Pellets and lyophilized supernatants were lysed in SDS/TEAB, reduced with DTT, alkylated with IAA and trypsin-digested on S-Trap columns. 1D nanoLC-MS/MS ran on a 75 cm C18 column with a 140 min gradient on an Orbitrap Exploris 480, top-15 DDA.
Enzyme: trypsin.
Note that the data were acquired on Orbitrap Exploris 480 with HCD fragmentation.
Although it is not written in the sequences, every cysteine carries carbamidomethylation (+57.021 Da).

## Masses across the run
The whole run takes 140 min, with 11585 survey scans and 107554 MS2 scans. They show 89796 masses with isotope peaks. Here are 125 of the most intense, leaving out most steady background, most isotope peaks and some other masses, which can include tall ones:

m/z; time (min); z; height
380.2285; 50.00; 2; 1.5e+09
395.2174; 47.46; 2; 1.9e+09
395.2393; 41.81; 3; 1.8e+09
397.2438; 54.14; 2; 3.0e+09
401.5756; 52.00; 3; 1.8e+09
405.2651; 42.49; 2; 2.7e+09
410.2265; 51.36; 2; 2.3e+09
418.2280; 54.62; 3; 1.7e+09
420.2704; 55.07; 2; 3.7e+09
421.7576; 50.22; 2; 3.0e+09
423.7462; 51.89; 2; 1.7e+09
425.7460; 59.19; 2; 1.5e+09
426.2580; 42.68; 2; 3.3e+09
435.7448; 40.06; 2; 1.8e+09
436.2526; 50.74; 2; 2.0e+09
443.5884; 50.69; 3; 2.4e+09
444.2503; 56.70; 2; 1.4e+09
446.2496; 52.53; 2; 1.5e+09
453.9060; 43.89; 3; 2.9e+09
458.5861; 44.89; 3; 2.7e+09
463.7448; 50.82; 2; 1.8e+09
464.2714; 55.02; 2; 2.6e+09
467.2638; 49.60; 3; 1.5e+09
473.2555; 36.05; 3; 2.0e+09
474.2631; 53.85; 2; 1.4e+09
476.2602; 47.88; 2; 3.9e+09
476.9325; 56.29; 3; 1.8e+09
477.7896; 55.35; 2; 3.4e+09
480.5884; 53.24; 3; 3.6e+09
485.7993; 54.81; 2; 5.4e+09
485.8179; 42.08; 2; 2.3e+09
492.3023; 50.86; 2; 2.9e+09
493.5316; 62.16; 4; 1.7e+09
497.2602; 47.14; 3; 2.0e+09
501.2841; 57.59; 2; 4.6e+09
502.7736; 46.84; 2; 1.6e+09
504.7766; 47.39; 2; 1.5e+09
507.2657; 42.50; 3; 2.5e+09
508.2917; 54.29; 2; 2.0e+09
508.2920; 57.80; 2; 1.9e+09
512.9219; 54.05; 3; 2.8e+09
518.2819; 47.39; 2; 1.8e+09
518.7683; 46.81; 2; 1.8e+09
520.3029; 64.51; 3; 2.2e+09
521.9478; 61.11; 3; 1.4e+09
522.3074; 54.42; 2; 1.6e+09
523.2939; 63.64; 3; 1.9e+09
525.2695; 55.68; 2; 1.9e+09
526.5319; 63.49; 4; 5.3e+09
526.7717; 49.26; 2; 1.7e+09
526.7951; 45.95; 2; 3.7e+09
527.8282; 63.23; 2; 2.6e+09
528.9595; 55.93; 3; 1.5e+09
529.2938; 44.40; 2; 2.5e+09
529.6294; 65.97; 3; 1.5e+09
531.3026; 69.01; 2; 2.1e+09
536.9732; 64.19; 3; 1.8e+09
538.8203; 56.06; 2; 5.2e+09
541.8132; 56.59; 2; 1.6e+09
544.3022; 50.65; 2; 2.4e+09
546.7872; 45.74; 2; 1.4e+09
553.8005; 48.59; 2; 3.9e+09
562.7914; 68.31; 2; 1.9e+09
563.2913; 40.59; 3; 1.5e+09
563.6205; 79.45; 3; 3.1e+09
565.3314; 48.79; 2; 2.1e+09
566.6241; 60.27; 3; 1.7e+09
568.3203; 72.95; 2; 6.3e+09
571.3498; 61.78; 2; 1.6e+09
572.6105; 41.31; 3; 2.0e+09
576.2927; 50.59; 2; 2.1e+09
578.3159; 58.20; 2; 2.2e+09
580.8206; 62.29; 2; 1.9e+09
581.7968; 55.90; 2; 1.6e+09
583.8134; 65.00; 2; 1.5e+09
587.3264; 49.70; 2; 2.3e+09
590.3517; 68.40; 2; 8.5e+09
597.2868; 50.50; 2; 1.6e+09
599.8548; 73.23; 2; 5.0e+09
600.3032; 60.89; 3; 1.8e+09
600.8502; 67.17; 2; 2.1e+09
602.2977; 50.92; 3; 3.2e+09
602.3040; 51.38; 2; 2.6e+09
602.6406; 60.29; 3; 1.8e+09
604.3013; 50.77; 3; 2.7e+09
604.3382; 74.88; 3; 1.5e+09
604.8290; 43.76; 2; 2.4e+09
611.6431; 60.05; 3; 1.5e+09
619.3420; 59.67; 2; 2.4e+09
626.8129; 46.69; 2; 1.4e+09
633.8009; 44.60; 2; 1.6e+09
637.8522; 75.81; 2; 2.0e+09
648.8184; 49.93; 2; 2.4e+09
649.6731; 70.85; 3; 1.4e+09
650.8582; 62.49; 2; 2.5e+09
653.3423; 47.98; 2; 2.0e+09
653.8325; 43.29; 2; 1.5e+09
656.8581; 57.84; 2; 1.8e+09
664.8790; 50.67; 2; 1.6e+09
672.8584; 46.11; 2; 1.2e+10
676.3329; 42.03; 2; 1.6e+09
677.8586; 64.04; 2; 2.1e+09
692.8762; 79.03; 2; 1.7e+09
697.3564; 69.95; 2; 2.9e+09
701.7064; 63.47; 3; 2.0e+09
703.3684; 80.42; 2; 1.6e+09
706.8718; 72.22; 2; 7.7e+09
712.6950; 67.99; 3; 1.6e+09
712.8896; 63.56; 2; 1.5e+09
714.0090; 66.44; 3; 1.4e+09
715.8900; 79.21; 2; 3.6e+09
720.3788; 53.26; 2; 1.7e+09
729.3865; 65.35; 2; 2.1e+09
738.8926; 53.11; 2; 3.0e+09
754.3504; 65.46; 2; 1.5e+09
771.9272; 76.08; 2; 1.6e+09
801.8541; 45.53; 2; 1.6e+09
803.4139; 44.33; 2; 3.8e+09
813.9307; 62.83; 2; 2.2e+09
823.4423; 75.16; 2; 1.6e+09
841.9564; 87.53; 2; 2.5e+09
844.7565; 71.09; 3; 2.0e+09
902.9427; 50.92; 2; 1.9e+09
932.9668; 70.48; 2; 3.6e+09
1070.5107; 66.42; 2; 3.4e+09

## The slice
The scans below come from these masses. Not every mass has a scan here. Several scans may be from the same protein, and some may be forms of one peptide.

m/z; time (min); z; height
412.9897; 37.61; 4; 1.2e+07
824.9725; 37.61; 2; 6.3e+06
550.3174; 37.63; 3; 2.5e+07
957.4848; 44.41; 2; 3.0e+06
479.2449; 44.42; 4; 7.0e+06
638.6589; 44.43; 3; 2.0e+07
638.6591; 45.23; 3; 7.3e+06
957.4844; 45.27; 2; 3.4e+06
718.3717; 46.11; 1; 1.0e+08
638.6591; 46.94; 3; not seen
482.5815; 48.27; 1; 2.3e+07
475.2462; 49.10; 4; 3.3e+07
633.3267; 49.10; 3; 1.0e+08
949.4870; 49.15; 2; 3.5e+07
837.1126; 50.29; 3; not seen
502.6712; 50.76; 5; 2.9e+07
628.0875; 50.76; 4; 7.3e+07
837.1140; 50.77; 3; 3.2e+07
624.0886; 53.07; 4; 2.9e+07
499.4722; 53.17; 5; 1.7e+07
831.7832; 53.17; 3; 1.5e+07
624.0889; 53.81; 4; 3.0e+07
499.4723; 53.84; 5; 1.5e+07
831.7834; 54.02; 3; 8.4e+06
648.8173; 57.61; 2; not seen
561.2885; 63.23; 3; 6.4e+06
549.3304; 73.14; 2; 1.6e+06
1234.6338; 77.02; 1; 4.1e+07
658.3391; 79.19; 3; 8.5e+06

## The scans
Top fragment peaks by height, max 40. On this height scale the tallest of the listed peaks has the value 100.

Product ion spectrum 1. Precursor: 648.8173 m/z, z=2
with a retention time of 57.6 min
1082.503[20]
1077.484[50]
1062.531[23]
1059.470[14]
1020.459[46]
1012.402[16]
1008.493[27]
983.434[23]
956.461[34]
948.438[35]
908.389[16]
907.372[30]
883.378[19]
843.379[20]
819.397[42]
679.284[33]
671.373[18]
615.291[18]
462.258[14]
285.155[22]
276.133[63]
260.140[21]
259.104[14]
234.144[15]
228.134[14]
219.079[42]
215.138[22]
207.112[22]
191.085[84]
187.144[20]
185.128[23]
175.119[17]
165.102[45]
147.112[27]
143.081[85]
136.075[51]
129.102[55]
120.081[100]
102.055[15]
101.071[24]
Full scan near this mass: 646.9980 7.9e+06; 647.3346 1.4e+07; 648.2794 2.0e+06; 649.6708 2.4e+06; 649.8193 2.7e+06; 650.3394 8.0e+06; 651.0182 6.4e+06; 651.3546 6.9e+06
Possible peptides: {"YAGTELEVEGTK": 0.60}
Protein: Co-chaperonin GroES (groES, Q8A6P7, Bacteroides thetaiotaomicron), if the peptide is right
Explained peaks: {"147.112": "y1 +K", "1062.531": "y10", "129.102": "y1-H2O", "207.112": "a2", "102.055": "Imm-E", "136.075": "Imm-Y"}
Likely also present: SMEEGNWDLSK (2+), giving b2 219.079, y2 234.144, y4 462.258, y7 819.397, y8 948.438, y9 1077.484

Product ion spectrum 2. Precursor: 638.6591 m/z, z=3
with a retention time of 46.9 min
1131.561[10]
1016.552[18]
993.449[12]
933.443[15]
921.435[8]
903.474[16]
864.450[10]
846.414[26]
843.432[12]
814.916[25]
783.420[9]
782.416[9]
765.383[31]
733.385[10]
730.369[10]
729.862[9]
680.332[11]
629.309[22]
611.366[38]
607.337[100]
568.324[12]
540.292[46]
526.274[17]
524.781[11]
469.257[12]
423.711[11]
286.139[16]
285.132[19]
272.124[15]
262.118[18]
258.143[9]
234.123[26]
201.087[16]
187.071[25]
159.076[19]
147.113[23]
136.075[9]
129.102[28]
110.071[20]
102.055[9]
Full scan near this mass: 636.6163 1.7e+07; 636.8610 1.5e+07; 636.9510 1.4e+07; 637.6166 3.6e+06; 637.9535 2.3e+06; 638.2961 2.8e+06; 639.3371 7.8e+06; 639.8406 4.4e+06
Possible peptides: {"GEVVAVGHGTKDEEM(ox)VLK": 0.90}
Protein: Co-chaperonin GroES (groES, Q8A6P7, Bacteroides thetaiotaomicron)
Explained peaks: {"147.113": "y1 +K", "680.332": "y12++", "729.862": "y13++ +V", "765.383": "y14++ +A", "814.916": "y15++ +V", "864.450": "y16++ +V", "187.071": "b2 +GE", "286.139": "b3 +V", "129.102": "y1-H2O", "733.385": "y14-CH4SO++", "159.076": "a2", "258.143": "a3", "102.055": "Imm-E", "110.071": "Imm-H", "730.369": "y13++ isotope"}

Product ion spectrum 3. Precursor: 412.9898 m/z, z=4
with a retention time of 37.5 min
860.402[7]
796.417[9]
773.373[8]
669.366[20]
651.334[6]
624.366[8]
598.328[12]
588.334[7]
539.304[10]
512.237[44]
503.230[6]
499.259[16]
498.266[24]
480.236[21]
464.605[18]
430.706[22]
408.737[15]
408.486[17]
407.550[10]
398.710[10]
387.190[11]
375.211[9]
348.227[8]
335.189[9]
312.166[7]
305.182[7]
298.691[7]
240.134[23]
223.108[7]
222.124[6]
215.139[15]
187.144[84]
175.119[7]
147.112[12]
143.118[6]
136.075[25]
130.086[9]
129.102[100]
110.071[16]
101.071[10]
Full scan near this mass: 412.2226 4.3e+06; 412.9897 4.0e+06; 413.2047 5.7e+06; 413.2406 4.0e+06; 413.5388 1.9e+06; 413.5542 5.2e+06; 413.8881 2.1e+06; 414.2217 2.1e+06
Possible peptides: {"EKPLKGEVVAVGHGTK": 0.90}
Protein: Co-chaperonin GroES (groES, Q8A6P7, Bacteroides thetaiotaomicron)
Explained peaks: {"147.112": "y1 +K", "305.182": "y3 +GT", "499.259": "y5 +GH", "598.328": "y6 +V", "669.366": "y7 +A", "335.189": "y7++", "464.605": "y14+++", "298.691": "b5++", "129.102": "y1-H2O", "130.086": "y1-NH3", "240.134": "b2-H2O", "408.486": "p-H2O++++", "408.737": "p-NH3++++", "624.366": "internal-PLKGEV", "110.071": "Imm-H"}

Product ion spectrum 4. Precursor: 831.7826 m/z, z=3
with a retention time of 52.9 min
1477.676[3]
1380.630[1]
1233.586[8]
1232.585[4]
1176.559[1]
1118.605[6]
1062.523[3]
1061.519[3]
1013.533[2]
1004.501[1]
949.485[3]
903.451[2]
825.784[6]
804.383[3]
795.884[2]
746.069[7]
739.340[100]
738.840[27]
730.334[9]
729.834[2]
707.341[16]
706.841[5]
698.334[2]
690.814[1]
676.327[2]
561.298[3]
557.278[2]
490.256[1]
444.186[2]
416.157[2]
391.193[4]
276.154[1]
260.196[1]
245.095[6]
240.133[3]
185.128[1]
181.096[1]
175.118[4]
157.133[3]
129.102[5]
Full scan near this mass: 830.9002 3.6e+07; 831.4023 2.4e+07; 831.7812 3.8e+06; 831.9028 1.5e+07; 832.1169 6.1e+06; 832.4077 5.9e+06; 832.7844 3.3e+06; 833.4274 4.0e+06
Possible peptides: {"EKPLKGEVVAVGHGTKDEEMVLK": 0.60}
Protein: Co-chaperonin GroES (groES, Q8A6P7, Bacteroides thetaiotaomicron), if the peptide is right
Explained peaks: {"260.196": "y2 +LK", "949.485": "y18++", "1013.533": "y19++ +K", "1118.605": "y21++ +PL", "746.069": "y21+++", "129.102": "y1-H2O", "240.133": "b2-H2O", "825.784": "p-H2O+++"}
Likely also present: ALPM(ox)GNGTVQDAVTDR (2+), giving y1 175.118, b2 185.128, y3 391.193, y5 561.298, y6 676.327, y7 804.383, y8 903.451, y9 1004.501, y10 1061.519, y12 1232.585

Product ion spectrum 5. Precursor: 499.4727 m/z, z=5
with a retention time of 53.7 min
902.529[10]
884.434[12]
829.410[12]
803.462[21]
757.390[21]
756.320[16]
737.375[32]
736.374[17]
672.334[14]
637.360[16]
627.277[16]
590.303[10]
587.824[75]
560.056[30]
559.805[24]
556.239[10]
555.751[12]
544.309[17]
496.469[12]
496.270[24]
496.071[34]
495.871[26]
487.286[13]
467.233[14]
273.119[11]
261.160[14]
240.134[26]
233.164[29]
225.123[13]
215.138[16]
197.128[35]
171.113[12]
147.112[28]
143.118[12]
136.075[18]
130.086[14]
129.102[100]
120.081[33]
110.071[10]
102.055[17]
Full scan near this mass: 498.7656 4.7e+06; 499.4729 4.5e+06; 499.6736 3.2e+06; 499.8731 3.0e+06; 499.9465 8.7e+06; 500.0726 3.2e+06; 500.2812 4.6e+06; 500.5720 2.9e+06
Possible peptides: {"EKPLKGEVVAVGHGTKDEEMVLK": 0.60}
Protein: Co-chaperonin GroES (groES, Q8A6P7, Bacteroides thetaiotaomicron), if the peptide is right
Explained peaks: {"147.112": "y1 +K", "672.334": "y12++", "757.390": "y14++ +AV", "544.309": "b16+++", "129.102": "y1-H2O", "130.086": "y1-NH3", "240.134": "b2-H2O", "102.055": "a1", "495.871": "p-H2O^5", "496.071": "p-NH3^5", "110.071": "Imm-H", "496.270": "p-NH3^5 isotope", "496.469": "p-NH3^5 2nd isotope"}

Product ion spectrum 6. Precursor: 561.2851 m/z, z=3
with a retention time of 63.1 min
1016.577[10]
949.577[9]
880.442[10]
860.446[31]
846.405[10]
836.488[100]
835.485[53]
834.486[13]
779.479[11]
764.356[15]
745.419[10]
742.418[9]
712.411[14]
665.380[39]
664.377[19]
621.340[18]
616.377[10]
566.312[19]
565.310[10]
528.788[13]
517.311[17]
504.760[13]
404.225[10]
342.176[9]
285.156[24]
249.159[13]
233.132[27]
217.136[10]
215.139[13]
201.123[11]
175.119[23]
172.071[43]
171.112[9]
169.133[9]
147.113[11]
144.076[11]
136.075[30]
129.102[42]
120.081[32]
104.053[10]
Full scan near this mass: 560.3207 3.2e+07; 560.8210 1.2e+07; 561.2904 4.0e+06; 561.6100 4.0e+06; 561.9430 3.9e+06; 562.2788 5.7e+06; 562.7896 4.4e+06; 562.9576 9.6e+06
Possible peptides: {"VQLYATSGESEIAWK": 0.60}
Protein: DUF4974 domain-containing protein (DWW25_01495, A0A412W516, Bacteroides xylanisolvens), if the peptide is right
Explained peaks: {"147.113": "y1 +K", "404.225": "y3 +AW", "517.311": "y4 +I", "129.102": "y1-H2O", "136.075": "Imm-Y"}

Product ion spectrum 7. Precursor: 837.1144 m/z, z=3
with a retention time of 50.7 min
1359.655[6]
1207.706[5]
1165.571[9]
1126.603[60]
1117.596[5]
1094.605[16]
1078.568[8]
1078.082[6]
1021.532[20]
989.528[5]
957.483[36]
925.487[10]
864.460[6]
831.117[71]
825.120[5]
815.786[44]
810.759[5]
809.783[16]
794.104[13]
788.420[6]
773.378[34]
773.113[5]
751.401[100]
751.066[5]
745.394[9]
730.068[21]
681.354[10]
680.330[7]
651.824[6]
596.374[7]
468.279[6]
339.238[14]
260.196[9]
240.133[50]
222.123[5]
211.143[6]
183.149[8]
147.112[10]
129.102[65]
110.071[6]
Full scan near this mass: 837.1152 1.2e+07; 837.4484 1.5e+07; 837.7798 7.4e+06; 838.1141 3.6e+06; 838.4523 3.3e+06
Compared with scan 2, this peptide measures about 595.37 Da heavier. Recurring here: scan 2's y1, y12++ and y16++.
Possible peptides: {"EKPLKGEVVAVGHGTKDEEM(ox)VLK": 0.90}
Protein: Co-chaperonin GroES (groES, Q8A6P7, Bacteroides thetaiotaomicron)
Explained peaks: {"147.112": "y1 +K", "260.196": "y2 +L", "1165.571": "y10", "651.824": "y11++ +H", "1359.655": "y12 +G", "680.330": "y12++", "864.460": "y16++", "957.483": "y18++ +GE", "1021.532": "y19++ +K", "1078.082": "y20++ +L", "1126.603": "y21++ +P", "751.401": "y21+++", "794.104": "y22+++ +K", "468.279": "b4", "596.374": "b5 +K", "1207.706": "b12", "129.102": "y1-H2O", "925.487": "y18-CH4SO++", "989.528": "y19-CH4SO++", "1094.605": "y21-CH4SO++", "1117.596": "y21-H2O++", "240.133": "b2-H2O", "815.786": "p-CH4SO+++", "831.117": "p-H2O+++", "183.149": "internal-PL-CO", "211.143": "internal-PL", "339.238": "internal-KPL", "110.071": "Imm-H"}

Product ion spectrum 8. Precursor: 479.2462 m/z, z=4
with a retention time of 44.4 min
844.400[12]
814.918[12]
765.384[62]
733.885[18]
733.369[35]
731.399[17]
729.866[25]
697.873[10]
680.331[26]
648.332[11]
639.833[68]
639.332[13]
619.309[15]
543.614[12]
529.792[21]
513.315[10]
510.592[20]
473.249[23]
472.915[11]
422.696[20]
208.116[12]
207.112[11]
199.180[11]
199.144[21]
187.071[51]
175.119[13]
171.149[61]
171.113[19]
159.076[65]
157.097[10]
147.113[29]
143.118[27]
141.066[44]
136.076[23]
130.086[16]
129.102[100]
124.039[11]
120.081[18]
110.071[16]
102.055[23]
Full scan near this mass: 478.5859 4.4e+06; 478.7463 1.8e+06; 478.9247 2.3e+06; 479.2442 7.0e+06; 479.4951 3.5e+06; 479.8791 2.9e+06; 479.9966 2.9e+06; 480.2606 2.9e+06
The same neutral mass as scan 2, in a different charge state, but 3 min earlier. Shared peaks include that scan's b2, y1, y12++, y13++, y14++ and y15++.
Possible peptides: {"GEVVAVGHGTKDEEM(ox)VLK": 0.90}
Protein: Co-chaperonin GroES (groES, Q8A6P7, Bacteroides thetaiotaomicron)
Explained peaks: {"147.113": "y1 +K", "680.331": "y12++", "729.866": "y13++ +V", "765.384": "y14++ +A", "510.592": "y14+++", "814.918": "y15++ +V", "543.614": "y15+++", "187.071": "b2 +GE", "129.102": "y1-H2O", "130.086": "y1-NH3", "648.332": "y12-CH4SO++", "159.076": "a2", "102.055": "Imm-E", "110.071": "Imm-H"}

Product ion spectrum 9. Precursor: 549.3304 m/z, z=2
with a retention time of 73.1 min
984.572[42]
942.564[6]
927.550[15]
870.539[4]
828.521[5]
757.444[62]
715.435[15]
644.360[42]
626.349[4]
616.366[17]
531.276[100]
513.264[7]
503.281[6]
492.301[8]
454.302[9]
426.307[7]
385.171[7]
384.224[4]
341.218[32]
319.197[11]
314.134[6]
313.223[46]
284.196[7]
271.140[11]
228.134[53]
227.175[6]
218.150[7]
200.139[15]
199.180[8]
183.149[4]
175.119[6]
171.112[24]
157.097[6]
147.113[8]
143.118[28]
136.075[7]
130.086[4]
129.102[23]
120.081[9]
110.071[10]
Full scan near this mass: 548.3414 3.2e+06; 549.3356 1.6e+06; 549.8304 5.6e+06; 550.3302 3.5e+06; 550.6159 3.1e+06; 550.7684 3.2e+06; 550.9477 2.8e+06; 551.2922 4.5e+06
Possible peptides: {"IGGIIIPDTAK": 0.99}
Protein: Co-chaperonin GroES (groES, Q8A6P7, Bacteroides thetaiotaomicron)
Explained peaks: {"147.113": "y1 +K", "218.150": "y2 +A", "319.197": "y3 +T", "531.276": "y5 +PD", "644.360": "y6 +I", "757.444": "y7 +I", "927.550": "y9 +GI", "984.572": "y10 +G", "171.112": "b2 +IG", "228.134": "b3 +G", "341.218": "b4 +I", "454.302": "b5 +I", "129.102": "y1-H2O", "130.086": "y1-NH3", "513.264": "y5-H2O", "626.349": "y6-H2O", "143.118": "a2", "200.139": "a3", "313.223": "a4", "426.307": "a5", "199.180": "internal-II-CO", "227.175": "internal-II", "284.196": "internal-GII", "314.134": "internal-PDT", "385.171": "internal-PDTA"}

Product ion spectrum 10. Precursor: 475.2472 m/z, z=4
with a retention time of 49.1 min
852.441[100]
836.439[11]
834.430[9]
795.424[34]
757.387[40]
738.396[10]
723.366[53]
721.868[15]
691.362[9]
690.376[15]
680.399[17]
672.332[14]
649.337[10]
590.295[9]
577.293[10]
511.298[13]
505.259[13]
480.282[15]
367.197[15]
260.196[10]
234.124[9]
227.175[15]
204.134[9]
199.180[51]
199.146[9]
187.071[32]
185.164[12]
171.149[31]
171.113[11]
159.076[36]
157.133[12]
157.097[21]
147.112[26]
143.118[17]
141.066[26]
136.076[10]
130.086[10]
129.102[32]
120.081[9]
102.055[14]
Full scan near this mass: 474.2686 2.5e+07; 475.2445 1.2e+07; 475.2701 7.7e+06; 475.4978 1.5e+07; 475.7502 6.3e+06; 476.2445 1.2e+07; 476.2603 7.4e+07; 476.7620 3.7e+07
Compared with scan 2, this peptide measures about 16.00 Da lighter. Shared peaks include that scan's b2 and y1. Moved by the same mass, divided by the ion's charge: scan 2's y12++ to 672.332, y13++ to 721.868, y14++ to 757.387.
Possible peptides: {"GEVVAVGHGTKDEEMVLK": 0.90}
Protein: Co-chaperonin GroES (groES, Q8A6P7, Bacteroides thetaiotaomicron)
Explained peaks: {"147.112": "y1 +K", "260.196": "y2 +L", "672.332": "y12++", "721.868": "y13++ +V", "757.387": "y14++ +A", "505.259": "y14+++", "187.071": "b2 +GE", "129.102": "y1-H2O", "130.086": "y1-NH3", "367.197": "b4-H2O", "159.076": "a2", "102.055": "Imm-E"}

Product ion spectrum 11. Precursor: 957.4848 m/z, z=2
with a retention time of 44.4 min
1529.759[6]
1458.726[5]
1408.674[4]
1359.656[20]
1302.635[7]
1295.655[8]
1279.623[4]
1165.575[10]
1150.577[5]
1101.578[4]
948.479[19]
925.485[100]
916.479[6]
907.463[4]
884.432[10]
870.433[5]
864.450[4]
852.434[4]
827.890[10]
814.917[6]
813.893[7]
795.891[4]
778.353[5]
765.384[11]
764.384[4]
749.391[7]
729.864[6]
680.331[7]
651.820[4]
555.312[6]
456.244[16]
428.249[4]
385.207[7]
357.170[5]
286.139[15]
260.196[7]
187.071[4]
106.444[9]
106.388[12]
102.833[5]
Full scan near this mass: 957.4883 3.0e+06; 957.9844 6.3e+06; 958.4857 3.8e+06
The same neutral mass as scan 2, at another charge, but 3 min earlier. Shared peaks include scan 2's b2, b3, y12++, y13++, y14++, y15++ and y16++.
Possible peptides: {"GEVVAVGHGTKDEEM(ox)VLK": 0.99}
Protein: Co-chaperonin GroES (groES, Q8A6P7, Bacteroides thetaiotaomicron)
Explained peaks: {"260.196": "y2 +LK", "764.384": "y6", "1165.575": "y10", "1302.635": "y11 +H", "651.820": "y11++", "1359.656": "y12 +G", "680.331": "y12++", "1458.726": "y13 +V", "729.864": "y13++", "1529.759": "y14 +A", "765.384": "y14++", "814.917": "y15++ +V", "864.450": "y16++ +V", "187.071": "b2 +GE", "286.139": "b3 +V", "385.207": "b4 +V", "456.244": "b5 +A", "555.312": "b6 +V", "749.391": "b8 +GH", "907.463": "b10 +GT", "1150.577": "b12 +KD", "1279.623": "b13 +E", "1408.674": "b14 +E", "778.353": "b15++ +M(ox)", "827.890": "b16++ +V", "884.432": "b17++ +L", "1101.578": "y10-CH4SO", "1295.655": "y12-CH4SO", "428.249": "a5", "925.485": "p-CH4SO++", "948.479": "p-H2O++"}

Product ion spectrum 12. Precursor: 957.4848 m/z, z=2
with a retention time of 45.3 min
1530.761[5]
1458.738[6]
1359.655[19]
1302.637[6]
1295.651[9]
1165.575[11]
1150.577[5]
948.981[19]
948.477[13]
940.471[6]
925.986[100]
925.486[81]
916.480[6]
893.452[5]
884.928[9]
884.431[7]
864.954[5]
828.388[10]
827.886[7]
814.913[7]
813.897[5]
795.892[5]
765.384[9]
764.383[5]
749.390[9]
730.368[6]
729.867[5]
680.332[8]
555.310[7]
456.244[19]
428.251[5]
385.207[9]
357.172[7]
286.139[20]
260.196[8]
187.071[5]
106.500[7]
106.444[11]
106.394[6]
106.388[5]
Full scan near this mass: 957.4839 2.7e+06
Same precursor as scan 11. Recurring here: that scan's y6, y10, y11, y12, y12++, y13++, y14++ and y15++.
Possible peptides: {"GEVVAVGHGTKDEEM(ox)VLK": 0.99}
Protein: Co-chaperonin GroES (groES, Q8A6P7, Bacteroides thetaiotaomicron)
Explained peaks: {"260.196": "y2 +LK", "764.383": "y6", "1165.575": "y10", "1302.637": "y11 +H", "1359.655": "y12 +G", "680.332": "y12++", "729.867": "y13++ +V", "765.384": "y14++ +A", "814.913": "y15++ +V", "187.071": "b2 +GE", "286.139": "b3 +V", "385.207": "b4 +V", "456.244": "b5 +A", "555.310": "b6 +V", "749.390": "b8 +GH", "1150.577": "b12", "827.886": "b16++", "884.431": "b17++ +L", "1295.651": "y12-CH4SO", "428.251": "a5", "925.486": "p-CH4SO++", "948.477": "p-H2O++", "730.368": "y13++ isotope", "828.388": "b16++ isotope", "884.928": "b17++ isotope", "925.986": "p-CH4SO++ isotope", "948.981": "p-H2O++ isotope"}

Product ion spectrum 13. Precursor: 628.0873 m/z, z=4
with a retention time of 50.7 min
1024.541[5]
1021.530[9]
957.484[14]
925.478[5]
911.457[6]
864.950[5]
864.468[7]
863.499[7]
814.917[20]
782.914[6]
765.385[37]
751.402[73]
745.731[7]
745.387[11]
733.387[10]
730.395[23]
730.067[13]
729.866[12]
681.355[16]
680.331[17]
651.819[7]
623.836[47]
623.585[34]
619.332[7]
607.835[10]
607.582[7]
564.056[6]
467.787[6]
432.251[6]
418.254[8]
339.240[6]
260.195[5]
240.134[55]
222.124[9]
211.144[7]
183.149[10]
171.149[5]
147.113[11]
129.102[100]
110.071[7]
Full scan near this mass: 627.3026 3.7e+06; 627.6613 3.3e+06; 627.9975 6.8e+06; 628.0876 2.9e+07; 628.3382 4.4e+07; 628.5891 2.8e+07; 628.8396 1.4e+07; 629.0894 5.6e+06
The same neutral mass as scan 7, in a different charge state and at about the same time. Recurring here: scan 7's y1, y2, y11++, y12++, y18++, y19++ and y21+++.
Possible peptides: {"EKPLKGEVVAVGHGTKDEEM(ox)VLK": 0.99}
Protein: Co-chaperonin GroES (groES, Q8A6P7, Bacteroides thetaiotaomicron)
Explained peaks: {"147.113": "y1 +K", "260.195": "y2 +L", "651.819": "y11++", "680.331": "y12++ +G", "729.866": "y13++ +V", "765.385": "y14++ +A", "814.917": "y15++ +V", "957.484": "y18++ +GEV", "1021.530": "y19++ +K", "681.355": "y19+++", "751.402": "y21+++ +PL", "129.102": "y1-H2O", "733.387": "y14-CH4SO++", "782.914": "y15-CH4SO++", "240.134": "b2-H2O", "863.499": "b8-H2O", "432.251": "b8-H2O++", "623.585": "p-H2O++++", "623.836": "p-NH3++++", "183.149": "internal-PL-CO", "211.144": "internal-PL", "339.240": "internal-KPL", "110.071": "Imm-H"}

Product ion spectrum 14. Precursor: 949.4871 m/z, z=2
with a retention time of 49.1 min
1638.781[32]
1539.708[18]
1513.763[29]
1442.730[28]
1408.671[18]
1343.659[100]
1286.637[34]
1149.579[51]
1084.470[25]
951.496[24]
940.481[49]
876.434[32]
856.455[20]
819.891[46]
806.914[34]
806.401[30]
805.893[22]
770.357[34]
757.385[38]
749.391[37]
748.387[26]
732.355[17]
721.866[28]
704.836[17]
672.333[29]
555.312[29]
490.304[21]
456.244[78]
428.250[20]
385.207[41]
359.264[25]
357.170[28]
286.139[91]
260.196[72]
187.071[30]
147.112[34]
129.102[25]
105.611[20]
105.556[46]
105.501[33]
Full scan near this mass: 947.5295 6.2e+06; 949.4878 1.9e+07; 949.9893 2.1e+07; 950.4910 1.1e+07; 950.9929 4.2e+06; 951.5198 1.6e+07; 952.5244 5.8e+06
The same neutral mass as scan 10, at another charge and at about the same time. Shared peaks include that scan's b2, y1, y2, y12++, y13++ and y14++.
Possible peptides: {"GEVVAVGHGTKDEEMVLK": 0.99}
Protein: Co-chaperonin GroES (groES, Q8A6P7, Bacteroides thetaiotaomicron)
Explained peaks: {"147.112": "y1 +K", "260.196": "y2 +L", "359.264": "y3 +V", "490.304": "y4 +M", "748.387": "y6 +EE", "1149.579": "y10", "1286.637": "y11 +H", "1343.659": "y12 +G", "672.333": "y12++", "1442.730": "y13 +V", "721.866": "y13++", "1513.763": "y14 +A", "757.385": "y14++", "806.914": "y15++ +V", "856.455": "y16++ +V", "187.071": "b2 +GE", "286.139": "b3 +V", "385.207": "b4 +V", "456.244": "b5 +A", "555.312": "b6 +V", "749.391": "b8 +GH", "1408.671": "b14", "704.836": "b14++", "1539.708": "b15 +M", "770.357": "b15++", "1638.781": "b16 +V", "819.891": "b16++", "876.434": "b17++ +L", "129.102": "y1-H2O", "428.250": "a5", "940.481": "p-H2O++"}

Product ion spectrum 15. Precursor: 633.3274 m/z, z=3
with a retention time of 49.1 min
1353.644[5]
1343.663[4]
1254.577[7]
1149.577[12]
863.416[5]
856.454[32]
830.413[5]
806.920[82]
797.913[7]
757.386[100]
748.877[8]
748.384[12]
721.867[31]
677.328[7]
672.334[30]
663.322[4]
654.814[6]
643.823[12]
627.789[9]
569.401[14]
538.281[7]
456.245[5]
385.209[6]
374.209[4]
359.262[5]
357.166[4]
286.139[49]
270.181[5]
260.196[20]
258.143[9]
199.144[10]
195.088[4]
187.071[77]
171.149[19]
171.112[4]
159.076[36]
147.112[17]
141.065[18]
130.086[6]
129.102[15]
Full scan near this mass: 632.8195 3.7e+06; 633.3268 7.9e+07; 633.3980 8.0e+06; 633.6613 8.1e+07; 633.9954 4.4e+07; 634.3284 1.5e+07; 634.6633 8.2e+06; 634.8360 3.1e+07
The same neutral mass as scan 10, at another charge and at about the same time. Recurring here: scan 10's b2, y1, y2, y12++, y13++ and y14++.
Possible peptides: {"GEVVAVGHGTKDEEMVLK": 0.99}
Protein: Co-chaperonin GroES (groES, Q8A6P7, Bacteroides thetaiotaomicron)
Explained peaks: {"147.112": "y1 +K", "260.196": "y2 +L", "359.262": "y3 +V", "748.384": "y6 +EEM", "863.416": "y7 +D", "1149.577": "y10 +GTK", "643.823": "y11++ +H", "1343.663": "y12 +G", "672.334": "y12++", "721.867": "y13++ +V", "757.386": "y14++ +A", "806.920": "y15++ +V", "538.281": "y15+++", "856.454": "y16++ +V", "187.071": "b2 +GE", "286.139": "b3 +V", "385.209": "b4 +V", "456.245": "b5 +A", "129.102": "y1-H2O", "130.086": "y1-NH3", "663.322": "y12-H2O++", "748.877": "y14-NH3++", "797.913": "y15-H2O++", "159.076": "a2", "258.143": "a3", "171.112": "internal-VA", "171.149": "internal-VV-CO", "195.088": "internal-GH", "199.144": "internal-VV", "270.181": "internal-VVA"}

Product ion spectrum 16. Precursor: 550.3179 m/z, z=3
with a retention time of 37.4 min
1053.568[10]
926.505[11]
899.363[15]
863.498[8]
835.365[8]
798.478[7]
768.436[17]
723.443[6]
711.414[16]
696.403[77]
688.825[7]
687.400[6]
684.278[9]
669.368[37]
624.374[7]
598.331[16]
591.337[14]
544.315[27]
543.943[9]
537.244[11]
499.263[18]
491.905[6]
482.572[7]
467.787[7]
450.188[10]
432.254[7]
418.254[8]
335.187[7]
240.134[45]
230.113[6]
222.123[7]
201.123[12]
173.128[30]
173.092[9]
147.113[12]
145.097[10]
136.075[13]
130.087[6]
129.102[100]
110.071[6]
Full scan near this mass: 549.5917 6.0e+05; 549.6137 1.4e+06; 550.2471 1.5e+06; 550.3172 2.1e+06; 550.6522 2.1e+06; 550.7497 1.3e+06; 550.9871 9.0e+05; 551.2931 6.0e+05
Same neutral mass as scan 3, at another charge and at about the same time. Shared peaks include scan 3's y1, y5, y6, y7 and y7++.
Possible peptides: {"EKPLKGEVVAVGHGTK": 0.99}
Protein: Co-chaperonin GroES (groES, Q8A6P7, Bacteroides thetaiotaomicron)
Explained peaks: {"147.113": "y1 +K", "499.263": "y5", "598.331": "y6 +V", "669.368": "y7 +A", "335.187": "y7++", "768.436": "y8 +V", "1053.568": "y11 +GEV", "591.337": "y12++ +K", "696.403": "y14++ +PL", "129.102": "y1-H2O", "130.087": "y1-NH3", "687.400": "y14-H2O++", "240.134": "b2-H2O", "863.498": "b8-H2O", "432.254": "b8-H2O++", "544.315": "p-H2O+++", "624.374": "internal-PLKGEV", "110.071": "Imm-H"}

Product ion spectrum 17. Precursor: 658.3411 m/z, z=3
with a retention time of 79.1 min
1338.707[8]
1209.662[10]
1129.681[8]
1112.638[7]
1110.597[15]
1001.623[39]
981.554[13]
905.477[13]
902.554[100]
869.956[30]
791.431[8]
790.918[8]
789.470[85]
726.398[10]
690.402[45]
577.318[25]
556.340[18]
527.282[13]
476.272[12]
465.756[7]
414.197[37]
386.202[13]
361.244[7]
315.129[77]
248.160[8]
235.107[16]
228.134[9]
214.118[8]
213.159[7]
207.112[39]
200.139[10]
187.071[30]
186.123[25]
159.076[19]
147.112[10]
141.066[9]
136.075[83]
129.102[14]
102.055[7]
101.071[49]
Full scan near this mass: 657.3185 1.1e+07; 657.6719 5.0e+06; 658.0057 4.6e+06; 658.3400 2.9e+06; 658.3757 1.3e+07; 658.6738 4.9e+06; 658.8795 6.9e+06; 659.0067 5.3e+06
Possible peptides: {"YAGTELEVEGTKYLIMR": 0.99}
Protein: Co-chaperonin GroES (groES, Q8A6P7, Bacteroides thetaiotaomicron)
Explained peaks: {"981.554": "y8", "1110.597": "y9 +E", "1209.662": "y10 +V", "1338.707": "y11 +E", "726.398": "y12++ +L", "790.918": "y13++ +E", "869.956": "y15++ +GT", "905.477": "y16++ +A", "235.107": "b2 +YA", "207.112": "a2", "102.055": "Imm-E", "136.075": "Imm-Y"}
Likely also present: GEQVIVLTDLTK (2+), giving y1 147.112, b2 187.071, y2 248.160, b3 315.129, y3 361.244, b4 414.197, y4 476.272, b5 527.282, y5 577.318, y6 690.402, y7 789.470, y8 902.554, y9 1001.623, y10 1129.681

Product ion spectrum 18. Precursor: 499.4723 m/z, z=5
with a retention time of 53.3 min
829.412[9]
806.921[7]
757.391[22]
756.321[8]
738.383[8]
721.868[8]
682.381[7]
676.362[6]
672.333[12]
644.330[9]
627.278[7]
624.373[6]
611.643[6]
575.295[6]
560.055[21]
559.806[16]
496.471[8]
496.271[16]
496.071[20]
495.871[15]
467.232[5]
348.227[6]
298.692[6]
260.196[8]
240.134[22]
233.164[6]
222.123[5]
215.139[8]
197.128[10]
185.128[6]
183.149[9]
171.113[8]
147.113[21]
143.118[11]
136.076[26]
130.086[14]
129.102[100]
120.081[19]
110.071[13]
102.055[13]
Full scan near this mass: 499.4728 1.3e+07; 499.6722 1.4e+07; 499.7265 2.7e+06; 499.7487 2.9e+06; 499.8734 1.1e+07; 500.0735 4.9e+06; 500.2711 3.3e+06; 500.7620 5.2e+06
Relative to scan 13, the neutral mass is about 15.99 Da lighter. The peaks in common include that scan's y1 and y2. Moved by the same mass, divided by the ion's charge: scan 13's y12++ to 672.333, y13++ to 721.868, y14++ to 757.391, y15++ to 806.921.
Possible peptides: {"EKPLKGEVVAVGHGTKDEEMVLK": 0.90}
Protein: Co-chaperonin GroES (groES, Q8A6P7, Bacteroides thetaiotaomicron)
Explained peaks: {"147.113": "y1 +K", "260.196": "y2 +L", "575.295": "y10++", "672.333": "y12++ +GH", "721.868": "y13++ +V", "757.391": "y14++ +A", "806.921": "y15++ +V", "298.692": "b5++", "129.102": "y1-H2O", "130.086": "y1-NH3", "240.134": "b2-H2O", "102.055": "a1", "495.871": "p-H2O^5", "496.071": "p-NH3^5", "624.373": "internal-PLKGEV", "110.071": "Imm-H", "496.271": "p-NH3^5 isotope", "496.471": "p-NH3^5 2nd isotope"}

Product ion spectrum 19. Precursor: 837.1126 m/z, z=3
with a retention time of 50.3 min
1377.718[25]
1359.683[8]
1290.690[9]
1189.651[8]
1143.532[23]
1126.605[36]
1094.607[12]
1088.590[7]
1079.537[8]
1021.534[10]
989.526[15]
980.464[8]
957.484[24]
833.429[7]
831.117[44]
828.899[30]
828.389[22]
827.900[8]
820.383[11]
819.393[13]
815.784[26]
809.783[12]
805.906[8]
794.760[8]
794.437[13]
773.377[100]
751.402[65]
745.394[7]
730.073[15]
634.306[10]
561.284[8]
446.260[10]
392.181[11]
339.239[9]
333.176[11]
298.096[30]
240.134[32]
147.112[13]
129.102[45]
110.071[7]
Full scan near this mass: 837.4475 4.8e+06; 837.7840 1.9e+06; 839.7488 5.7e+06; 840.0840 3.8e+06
The same neutral mass as scan 13, in a different charge state and at about the same time. The peaks in common include scan 13's y1, y18++, y19++ and y21+++.
Possible peptides: {"EKPLKGEVVAVGHGTKDEEM(ox)VLK": 0.60}
Protein: Co-chaperonin GroES (groES, Q8A6P7, Bacteroides thetaiotaomicron), if the peptide is right
Explained peaks: {"147.112": "y1 +K", "957.484": "y18++", "1021.534": "y19++ +K", "1126.605": "y21++ +PL", "751.402": "y21+++", "129.102": "y1-H2O", "805.906": "y15-H2O++", "1094.607": "y21-CH4SO++", "240.134": "b2-H2O", "815.784": "p-CH4SO+++", "831.117": "p-H2O+++", "339.239": "internal-KPL", "110.071": "Imm-H"}

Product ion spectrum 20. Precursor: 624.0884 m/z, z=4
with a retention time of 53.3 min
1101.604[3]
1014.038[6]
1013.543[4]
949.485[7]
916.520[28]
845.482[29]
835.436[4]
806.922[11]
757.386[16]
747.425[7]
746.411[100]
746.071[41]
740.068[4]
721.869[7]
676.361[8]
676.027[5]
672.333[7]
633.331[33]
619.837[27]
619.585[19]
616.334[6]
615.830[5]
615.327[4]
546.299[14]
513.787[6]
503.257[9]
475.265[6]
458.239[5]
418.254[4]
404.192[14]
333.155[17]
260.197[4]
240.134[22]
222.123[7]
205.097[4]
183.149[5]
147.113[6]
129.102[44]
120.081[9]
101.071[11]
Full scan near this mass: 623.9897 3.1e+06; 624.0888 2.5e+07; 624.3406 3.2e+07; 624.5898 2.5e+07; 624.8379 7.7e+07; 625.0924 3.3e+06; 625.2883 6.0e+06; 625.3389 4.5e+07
Same neutral mass as scan 18, in a different charge state and at about the same time. Recurring here: scan 18's y1, y2, y12++, y13++, y14++ and y15++.
Possible peptides: {"EKPLKGEVVAVGHGTKDEEMVLK": 0.90}
Protein: Co-chaperonin GroES (groES, Q8A6P7, Bacteroides thetaiotaomicron)
Explained peaks: {"147.113": "y1 +K", "260.197": "y2 +L", "672.333": "y12++", "721.869": "y13++ +V", "757.386": "y14++ +A", "806.922": "y15++ +V", "949.485": "y18++ +GEV", "633.331": "y18+++", "1013.543": "y19++ +K", "676.027": "y19+++", "746.071": "y21+++ +PL", "129.102": "y1-H2O", "240.134": "b2-H2O", "619.585": "p-H2O++++", "619.837": "p-NH3++++", "676.361": "y19+++ isotope", "746.411": "y21+++ isotope", "1014.038": "y19++ isotope"}

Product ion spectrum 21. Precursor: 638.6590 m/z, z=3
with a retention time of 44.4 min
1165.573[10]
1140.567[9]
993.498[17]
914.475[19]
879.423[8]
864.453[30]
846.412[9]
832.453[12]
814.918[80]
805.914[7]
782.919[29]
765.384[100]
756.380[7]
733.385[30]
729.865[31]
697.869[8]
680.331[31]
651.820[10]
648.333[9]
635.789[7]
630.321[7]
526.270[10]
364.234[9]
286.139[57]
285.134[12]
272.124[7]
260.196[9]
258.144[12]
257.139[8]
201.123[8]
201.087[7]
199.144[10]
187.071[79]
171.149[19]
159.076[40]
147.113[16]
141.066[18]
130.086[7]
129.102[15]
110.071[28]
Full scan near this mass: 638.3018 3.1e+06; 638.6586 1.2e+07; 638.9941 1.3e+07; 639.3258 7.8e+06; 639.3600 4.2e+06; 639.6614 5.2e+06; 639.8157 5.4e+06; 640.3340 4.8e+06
The same neutral mass as scan 11, at another charge and at about the same time. The peaks in common include scan 11's y2, y10, y11++, y12++, y13++, y14++, y15++ and y16++.
Possible peptides: {"GEVVAVGHGTKDEEM(ox)VLK": 0.99}
Protein: Co-chaperonin GroES (groES, Q8A6P7, Bacteroides thetaiotaomicron)
Explained peaks: {"147.113": "y1 +K", "260.196": "y2 +L", "1165.573": "y10", "651.820": "y11++ +H", "680.331": "y12++ +G", "729.865": "y13++ +V", "765.384": "y14++ +A", "814.918": "y15++ +V", "864.453": "y16++ +V", "187.071": "b2 +GE", "286.139": "b3 +V", "129.102": "y1-H2O", "130.086": "y1-NH3", "648.333": "y12-CH4SO++", "697.869": "y13-CH4SO++", "733.385": "y14-CH4SO++", "756.380": "y14-H2O++", "782.919": "y15-CH4SO++", "805.914": "y15-H2O++", "832.453": "y16-CH4SO++", "159.076": "a2", "258.144": "a3", "171.149": "internal-VV-CO", "199.144": "internal-VV", "110.071": "Imm-H"}

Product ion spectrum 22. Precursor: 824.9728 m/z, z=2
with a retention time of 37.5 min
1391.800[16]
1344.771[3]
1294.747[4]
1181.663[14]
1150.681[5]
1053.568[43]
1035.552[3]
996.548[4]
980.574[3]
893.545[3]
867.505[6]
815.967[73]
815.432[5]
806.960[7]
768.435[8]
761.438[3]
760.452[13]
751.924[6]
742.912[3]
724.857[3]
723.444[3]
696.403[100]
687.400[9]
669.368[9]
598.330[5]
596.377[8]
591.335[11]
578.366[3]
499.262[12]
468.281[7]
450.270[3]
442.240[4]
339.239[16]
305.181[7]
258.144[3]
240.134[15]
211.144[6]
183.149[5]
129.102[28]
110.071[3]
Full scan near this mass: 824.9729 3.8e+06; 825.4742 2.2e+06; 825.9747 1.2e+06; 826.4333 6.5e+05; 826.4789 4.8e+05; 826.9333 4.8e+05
Same neutral mass as scan 16, in a different charge state and at about the same time. Shared peaks include that scan's y5, y6, y7, y8, y11, y12++ and y14++.
Possible peptides: {"EKPLKGEVVAVGHGTK": 0.99}
Protein: Co-chaperonin GroES (groES, Q8A6P7, Bacteroides thetaiotaomicron)
Explained peaks: {"305.181": "y3 +GTK", "442.240": "y4 +H", "499.262": "y5 +G", "598.330": "y6 +V", "669.368": "y7 +A", "768.435": "y8 +V", "867.505": "y9 +V", "996.548": "y10 +E", "1053.568": "y11 +G", "1181.663": "y12 +K", "591.335": "y12++", "1294.747": "y13 +L", "1391.800": "y14 +P", "696.403": "y14++", "760.452": "y15++ +K", "258.144": "b2 +EK", "468.281": "b4 +PL", "596.377": "b5 +K", "980.574": "b9", "1150.681": "b11 +AV", "1344.771": "b13 +GH", "751.924": "b15++ +GT", "129.102": "y1-H2O", "1035.552": "y11-H2O", "687.400": "y14-H2O++", "240.134": "b2-H2O", "450.270": "b4-H2O", "578.366": "b5-H2O", "742.912": "b15-H2O++", "815.967": "p-H2O++", "183.149": "internal-PL-CO", "211.144": "internal-PL", "339.239": "internal-KPL", "110.071": "Imm-H"}

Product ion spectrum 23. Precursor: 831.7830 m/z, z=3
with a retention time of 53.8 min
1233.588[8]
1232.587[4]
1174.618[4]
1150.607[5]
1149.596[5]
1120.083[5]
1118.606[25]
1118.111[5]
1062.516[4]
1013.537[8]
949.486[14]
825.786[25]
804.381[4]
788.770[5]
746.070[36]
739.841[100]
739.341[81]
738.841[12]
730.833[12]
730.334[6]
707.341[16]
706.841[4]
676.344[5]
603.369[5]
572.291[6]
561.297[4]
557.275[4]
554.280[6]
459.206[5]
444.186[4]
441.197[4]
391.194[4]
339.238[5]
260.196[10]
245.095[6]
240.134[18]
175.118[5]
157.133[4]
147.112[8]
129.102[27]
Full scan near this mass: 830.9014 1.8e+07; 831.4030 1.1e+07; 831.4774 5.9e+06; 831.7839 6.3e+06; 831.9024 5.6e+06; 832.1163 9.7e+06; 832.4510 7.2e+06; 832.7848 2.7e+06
The same neutral mass as scan 20, in a different charge state. The peaks in common include that scan's y1, y2, y18++, y19++ and y21+++.
Possible peptides: {"EKPLKGEVVAVGHGTKDEEMVLK": 0.90}
Protein: Co-chaperonin GroES (groES, Q8A6P7, Bacteroides thetaiotaomicron)
Explained peaks: {"147.112": "y1 +K", "260.196": "y2 +L", "1149.596": "y10", "949.486": "y18++", "1013.537": "y19++ +K", "1118.606": "y21++ +PL", "746.070": "y21+++", "788.770": "y22+++ +K", "129.102": "y1-H2O", "240.134": "b2-H2O", "825.786": "p-H2O+++", "339.238": "internal-KPL", "1150.607": "y10 isotope"}
Likely also present: ALPM(ox)GNGTVQDAVTDR (2+), giving y1 175.118, y3 391.194, y5 561.297, y7 804.381, y12 1232.587

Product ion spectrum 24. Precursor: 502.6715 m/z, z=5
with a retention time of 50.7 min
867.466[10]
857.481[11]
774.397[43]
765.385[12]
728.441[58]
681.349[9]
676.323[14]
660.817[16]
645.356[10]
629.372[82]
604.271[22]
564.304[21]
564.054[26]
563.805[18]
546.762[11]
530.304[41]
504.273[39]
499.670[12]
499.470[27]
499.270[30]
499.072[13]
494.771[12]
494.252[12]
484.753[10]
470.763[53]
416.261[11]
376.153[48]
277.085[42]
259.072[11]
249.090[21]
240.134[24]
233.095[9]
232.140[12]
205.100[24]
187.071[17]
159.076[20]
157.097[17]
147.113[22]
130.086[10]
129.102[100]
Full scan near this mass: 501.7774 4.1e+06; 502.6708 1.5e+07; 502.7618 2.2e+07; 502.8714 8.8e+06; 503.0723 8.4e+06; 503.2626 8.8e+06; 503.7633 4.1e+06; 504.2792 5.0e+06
Same neutral mass as scan 13, at another charge and at about the same time. Recurring here: that scan's y1, y14++ and y19+++.
Possible peptides: {"EKPLKGEVVAVGHGTKDEEM(ox)VLK": 0.60}
Protein: Co-chaperonin GroES (groES, Q8A6P7, Bacteroides thetaiotaomicron), if the peptide is right
Explained peaks: {"147.113": "y1 +K", "765.385": "y14++", "681.349": "y19+++", "129.102": "y1-H2O", "130.086": "y1-NH3", "240.134": "b2-H2O", "499.072": "p-H2O^5", "499.270": "p-NH3^5", "499.470": "p-NH3^5 isotope", "499.670": "p-NH3^5 2nd isotope"}
Likely also present: M(ox)EVVNALGR (2+), giving y2 232.140, b2 277.085, b3 376.153, y4 416.261, y5 530.304, y6 629.372, y7 728.441, y8 857.481

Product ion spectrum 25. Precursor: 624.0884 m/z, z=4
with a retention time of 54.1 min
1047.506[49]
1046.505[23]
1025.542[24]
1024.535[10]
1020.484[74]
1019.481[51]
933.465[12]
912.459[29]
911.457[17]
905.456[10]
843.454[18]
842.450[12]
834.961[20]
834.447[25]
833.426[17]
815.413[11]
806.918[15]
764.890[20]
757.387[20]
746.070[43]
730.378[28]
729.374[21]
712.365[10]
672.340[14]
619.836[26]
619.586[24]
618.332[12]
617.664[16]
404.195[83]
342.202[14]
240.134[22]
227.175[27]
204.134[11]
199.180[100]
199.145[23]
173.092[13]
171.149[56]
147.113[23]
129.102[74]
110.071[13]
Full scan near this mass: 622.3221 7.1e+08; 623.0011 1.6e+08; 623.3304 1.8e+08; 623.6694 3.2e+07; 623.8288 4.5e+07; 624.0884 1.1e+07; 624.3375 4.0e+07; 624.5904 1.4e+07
Same precursor as scan 20. Recurring here: that scan's y1, y12++, y14++, y15++ and y21+++.
Possible peptides: {"EKPLKGEVVAVGHGTKDEEMVLK": 0.90}
Protein: Co-chaperonin GroES (groES, Q8A6P7, Bacteroides thetaiotaomicron)
Explained peaks: {"147.113": "y1 +K", "672.340": "y12++", "757.387": "y14++ +AV", "806.918": "y15++ +V", "746.070": "y21+++", "712.365": "b20+++", "129.102": "y1-H2O", "730.378": "y6-H2O", "912.459": "y17-NH3++", "240.134": "b2-H2O", "619.586": "p-H2O++++", "619.836": "p-NH3++++", "110.071": "Imm-H"}
Likely also present: AENERPTLIIGHTVMGK (3+), giving y2 204.134, y7 729.374, y8 842.450, b8 911.457, b9 1024.535

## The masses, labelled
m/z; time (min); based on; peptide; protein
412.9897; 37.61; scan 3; EKPLKGEVVAVGHGTK; groES
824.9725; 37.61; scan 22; EKPLKGEVVAVGHGTK; groES
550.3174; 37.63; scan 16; EKPLKGEVVAVGHGTK; groES
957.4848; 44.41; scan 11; GEVVAVGHGTKDEEM(ox)VLK; groES
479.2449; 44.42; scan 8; GEVVAVGHGTKDEEM(ox)VLK; groES
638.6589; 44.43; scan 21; GEVVAVGHGTKDEEM(ox)VLK; groES
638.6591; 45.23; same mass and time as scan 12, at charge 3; GEVVAVGHGTKDEEM(ox)VLK; groES
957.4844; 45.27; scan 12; GEVVAVGHGTKDEEM(ox)VLK; groES
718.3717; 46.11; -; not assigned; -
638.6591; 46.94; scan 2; GEVVAVGHGTKDEEM(ox)VLK; groES
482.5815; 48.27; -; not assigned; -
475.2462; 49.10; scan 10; GEVVAVGHGTKDEEMVLK; groES
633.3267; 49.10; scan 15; GEVVAVGHGTKDEEMVLK; groES
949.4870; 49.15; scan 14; GEVVAVGHGTKDEEMVLK; groES
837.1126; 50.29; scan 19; EKPLKGEVVAVGHGTKDEEM(ox)VLK (uncertain); groES, if the peptide is right
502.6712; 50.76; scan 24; EKPLKGEVVAVGHGTKDEEM(ox)VLK (uncertain); groES, if the peptide is right
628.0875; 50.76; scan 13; EKPLKGEVVAVGHGTKDEEM(ox)VLK; groES
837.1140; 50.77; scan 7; EKPLKGEVVAVGHGTKDEEM(ox)VLK; groES
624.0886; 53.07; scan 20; EKPLKGEVVAVGHGTKDEEMVLK; groES
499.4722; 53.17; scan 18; EKPLKGEVVAVGHGTKDEEMVLK; groES
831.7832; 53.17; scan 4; EKPLKGEVVAVGHGTKDEEMVLK (uncertain); groES, if the peptide is right
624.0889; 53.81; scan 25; EKPLKGEVVAVGHGTKDEEMVLK; groES
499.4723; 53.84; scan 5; EKPLKGEVVAVGHGTKDEEMVLK (uncertain); groES, if the peptide is right
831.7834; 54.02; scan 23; EKPLKGEVVAVGHGTKDEEMVLK; groES
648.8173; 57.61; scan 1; YAGTELEVEGTK (uncertain); groES, if the peptide is right
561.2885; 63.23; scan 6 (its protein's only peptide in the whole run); VQLYATSGESEIAWK (uncertain); DUF4974 domain-containing protein (A0A412W516), if the peptide is right (rests on one peptide)
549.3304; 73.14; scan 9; IGGIIIPDTAK; groES
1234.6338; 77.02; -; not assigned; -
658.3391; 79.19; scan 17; YAGTELEVEGTKYLIMR; groES

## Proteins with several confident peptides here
- Scans 2, 3, 7, 8, 9, 10, 11, 12, 13, 14, 15, 16, 17, 18, 20, 21, 22, 23 and 25: 5 peptides of Co-chaperonin GroES (groES, Q8A6P7, Bacteroides thetaiotaomicron). These scans cover residues 22-55 and 65-81 of its 90 residues. Scans 1, 4, 5, 19 and 24 may belong here too.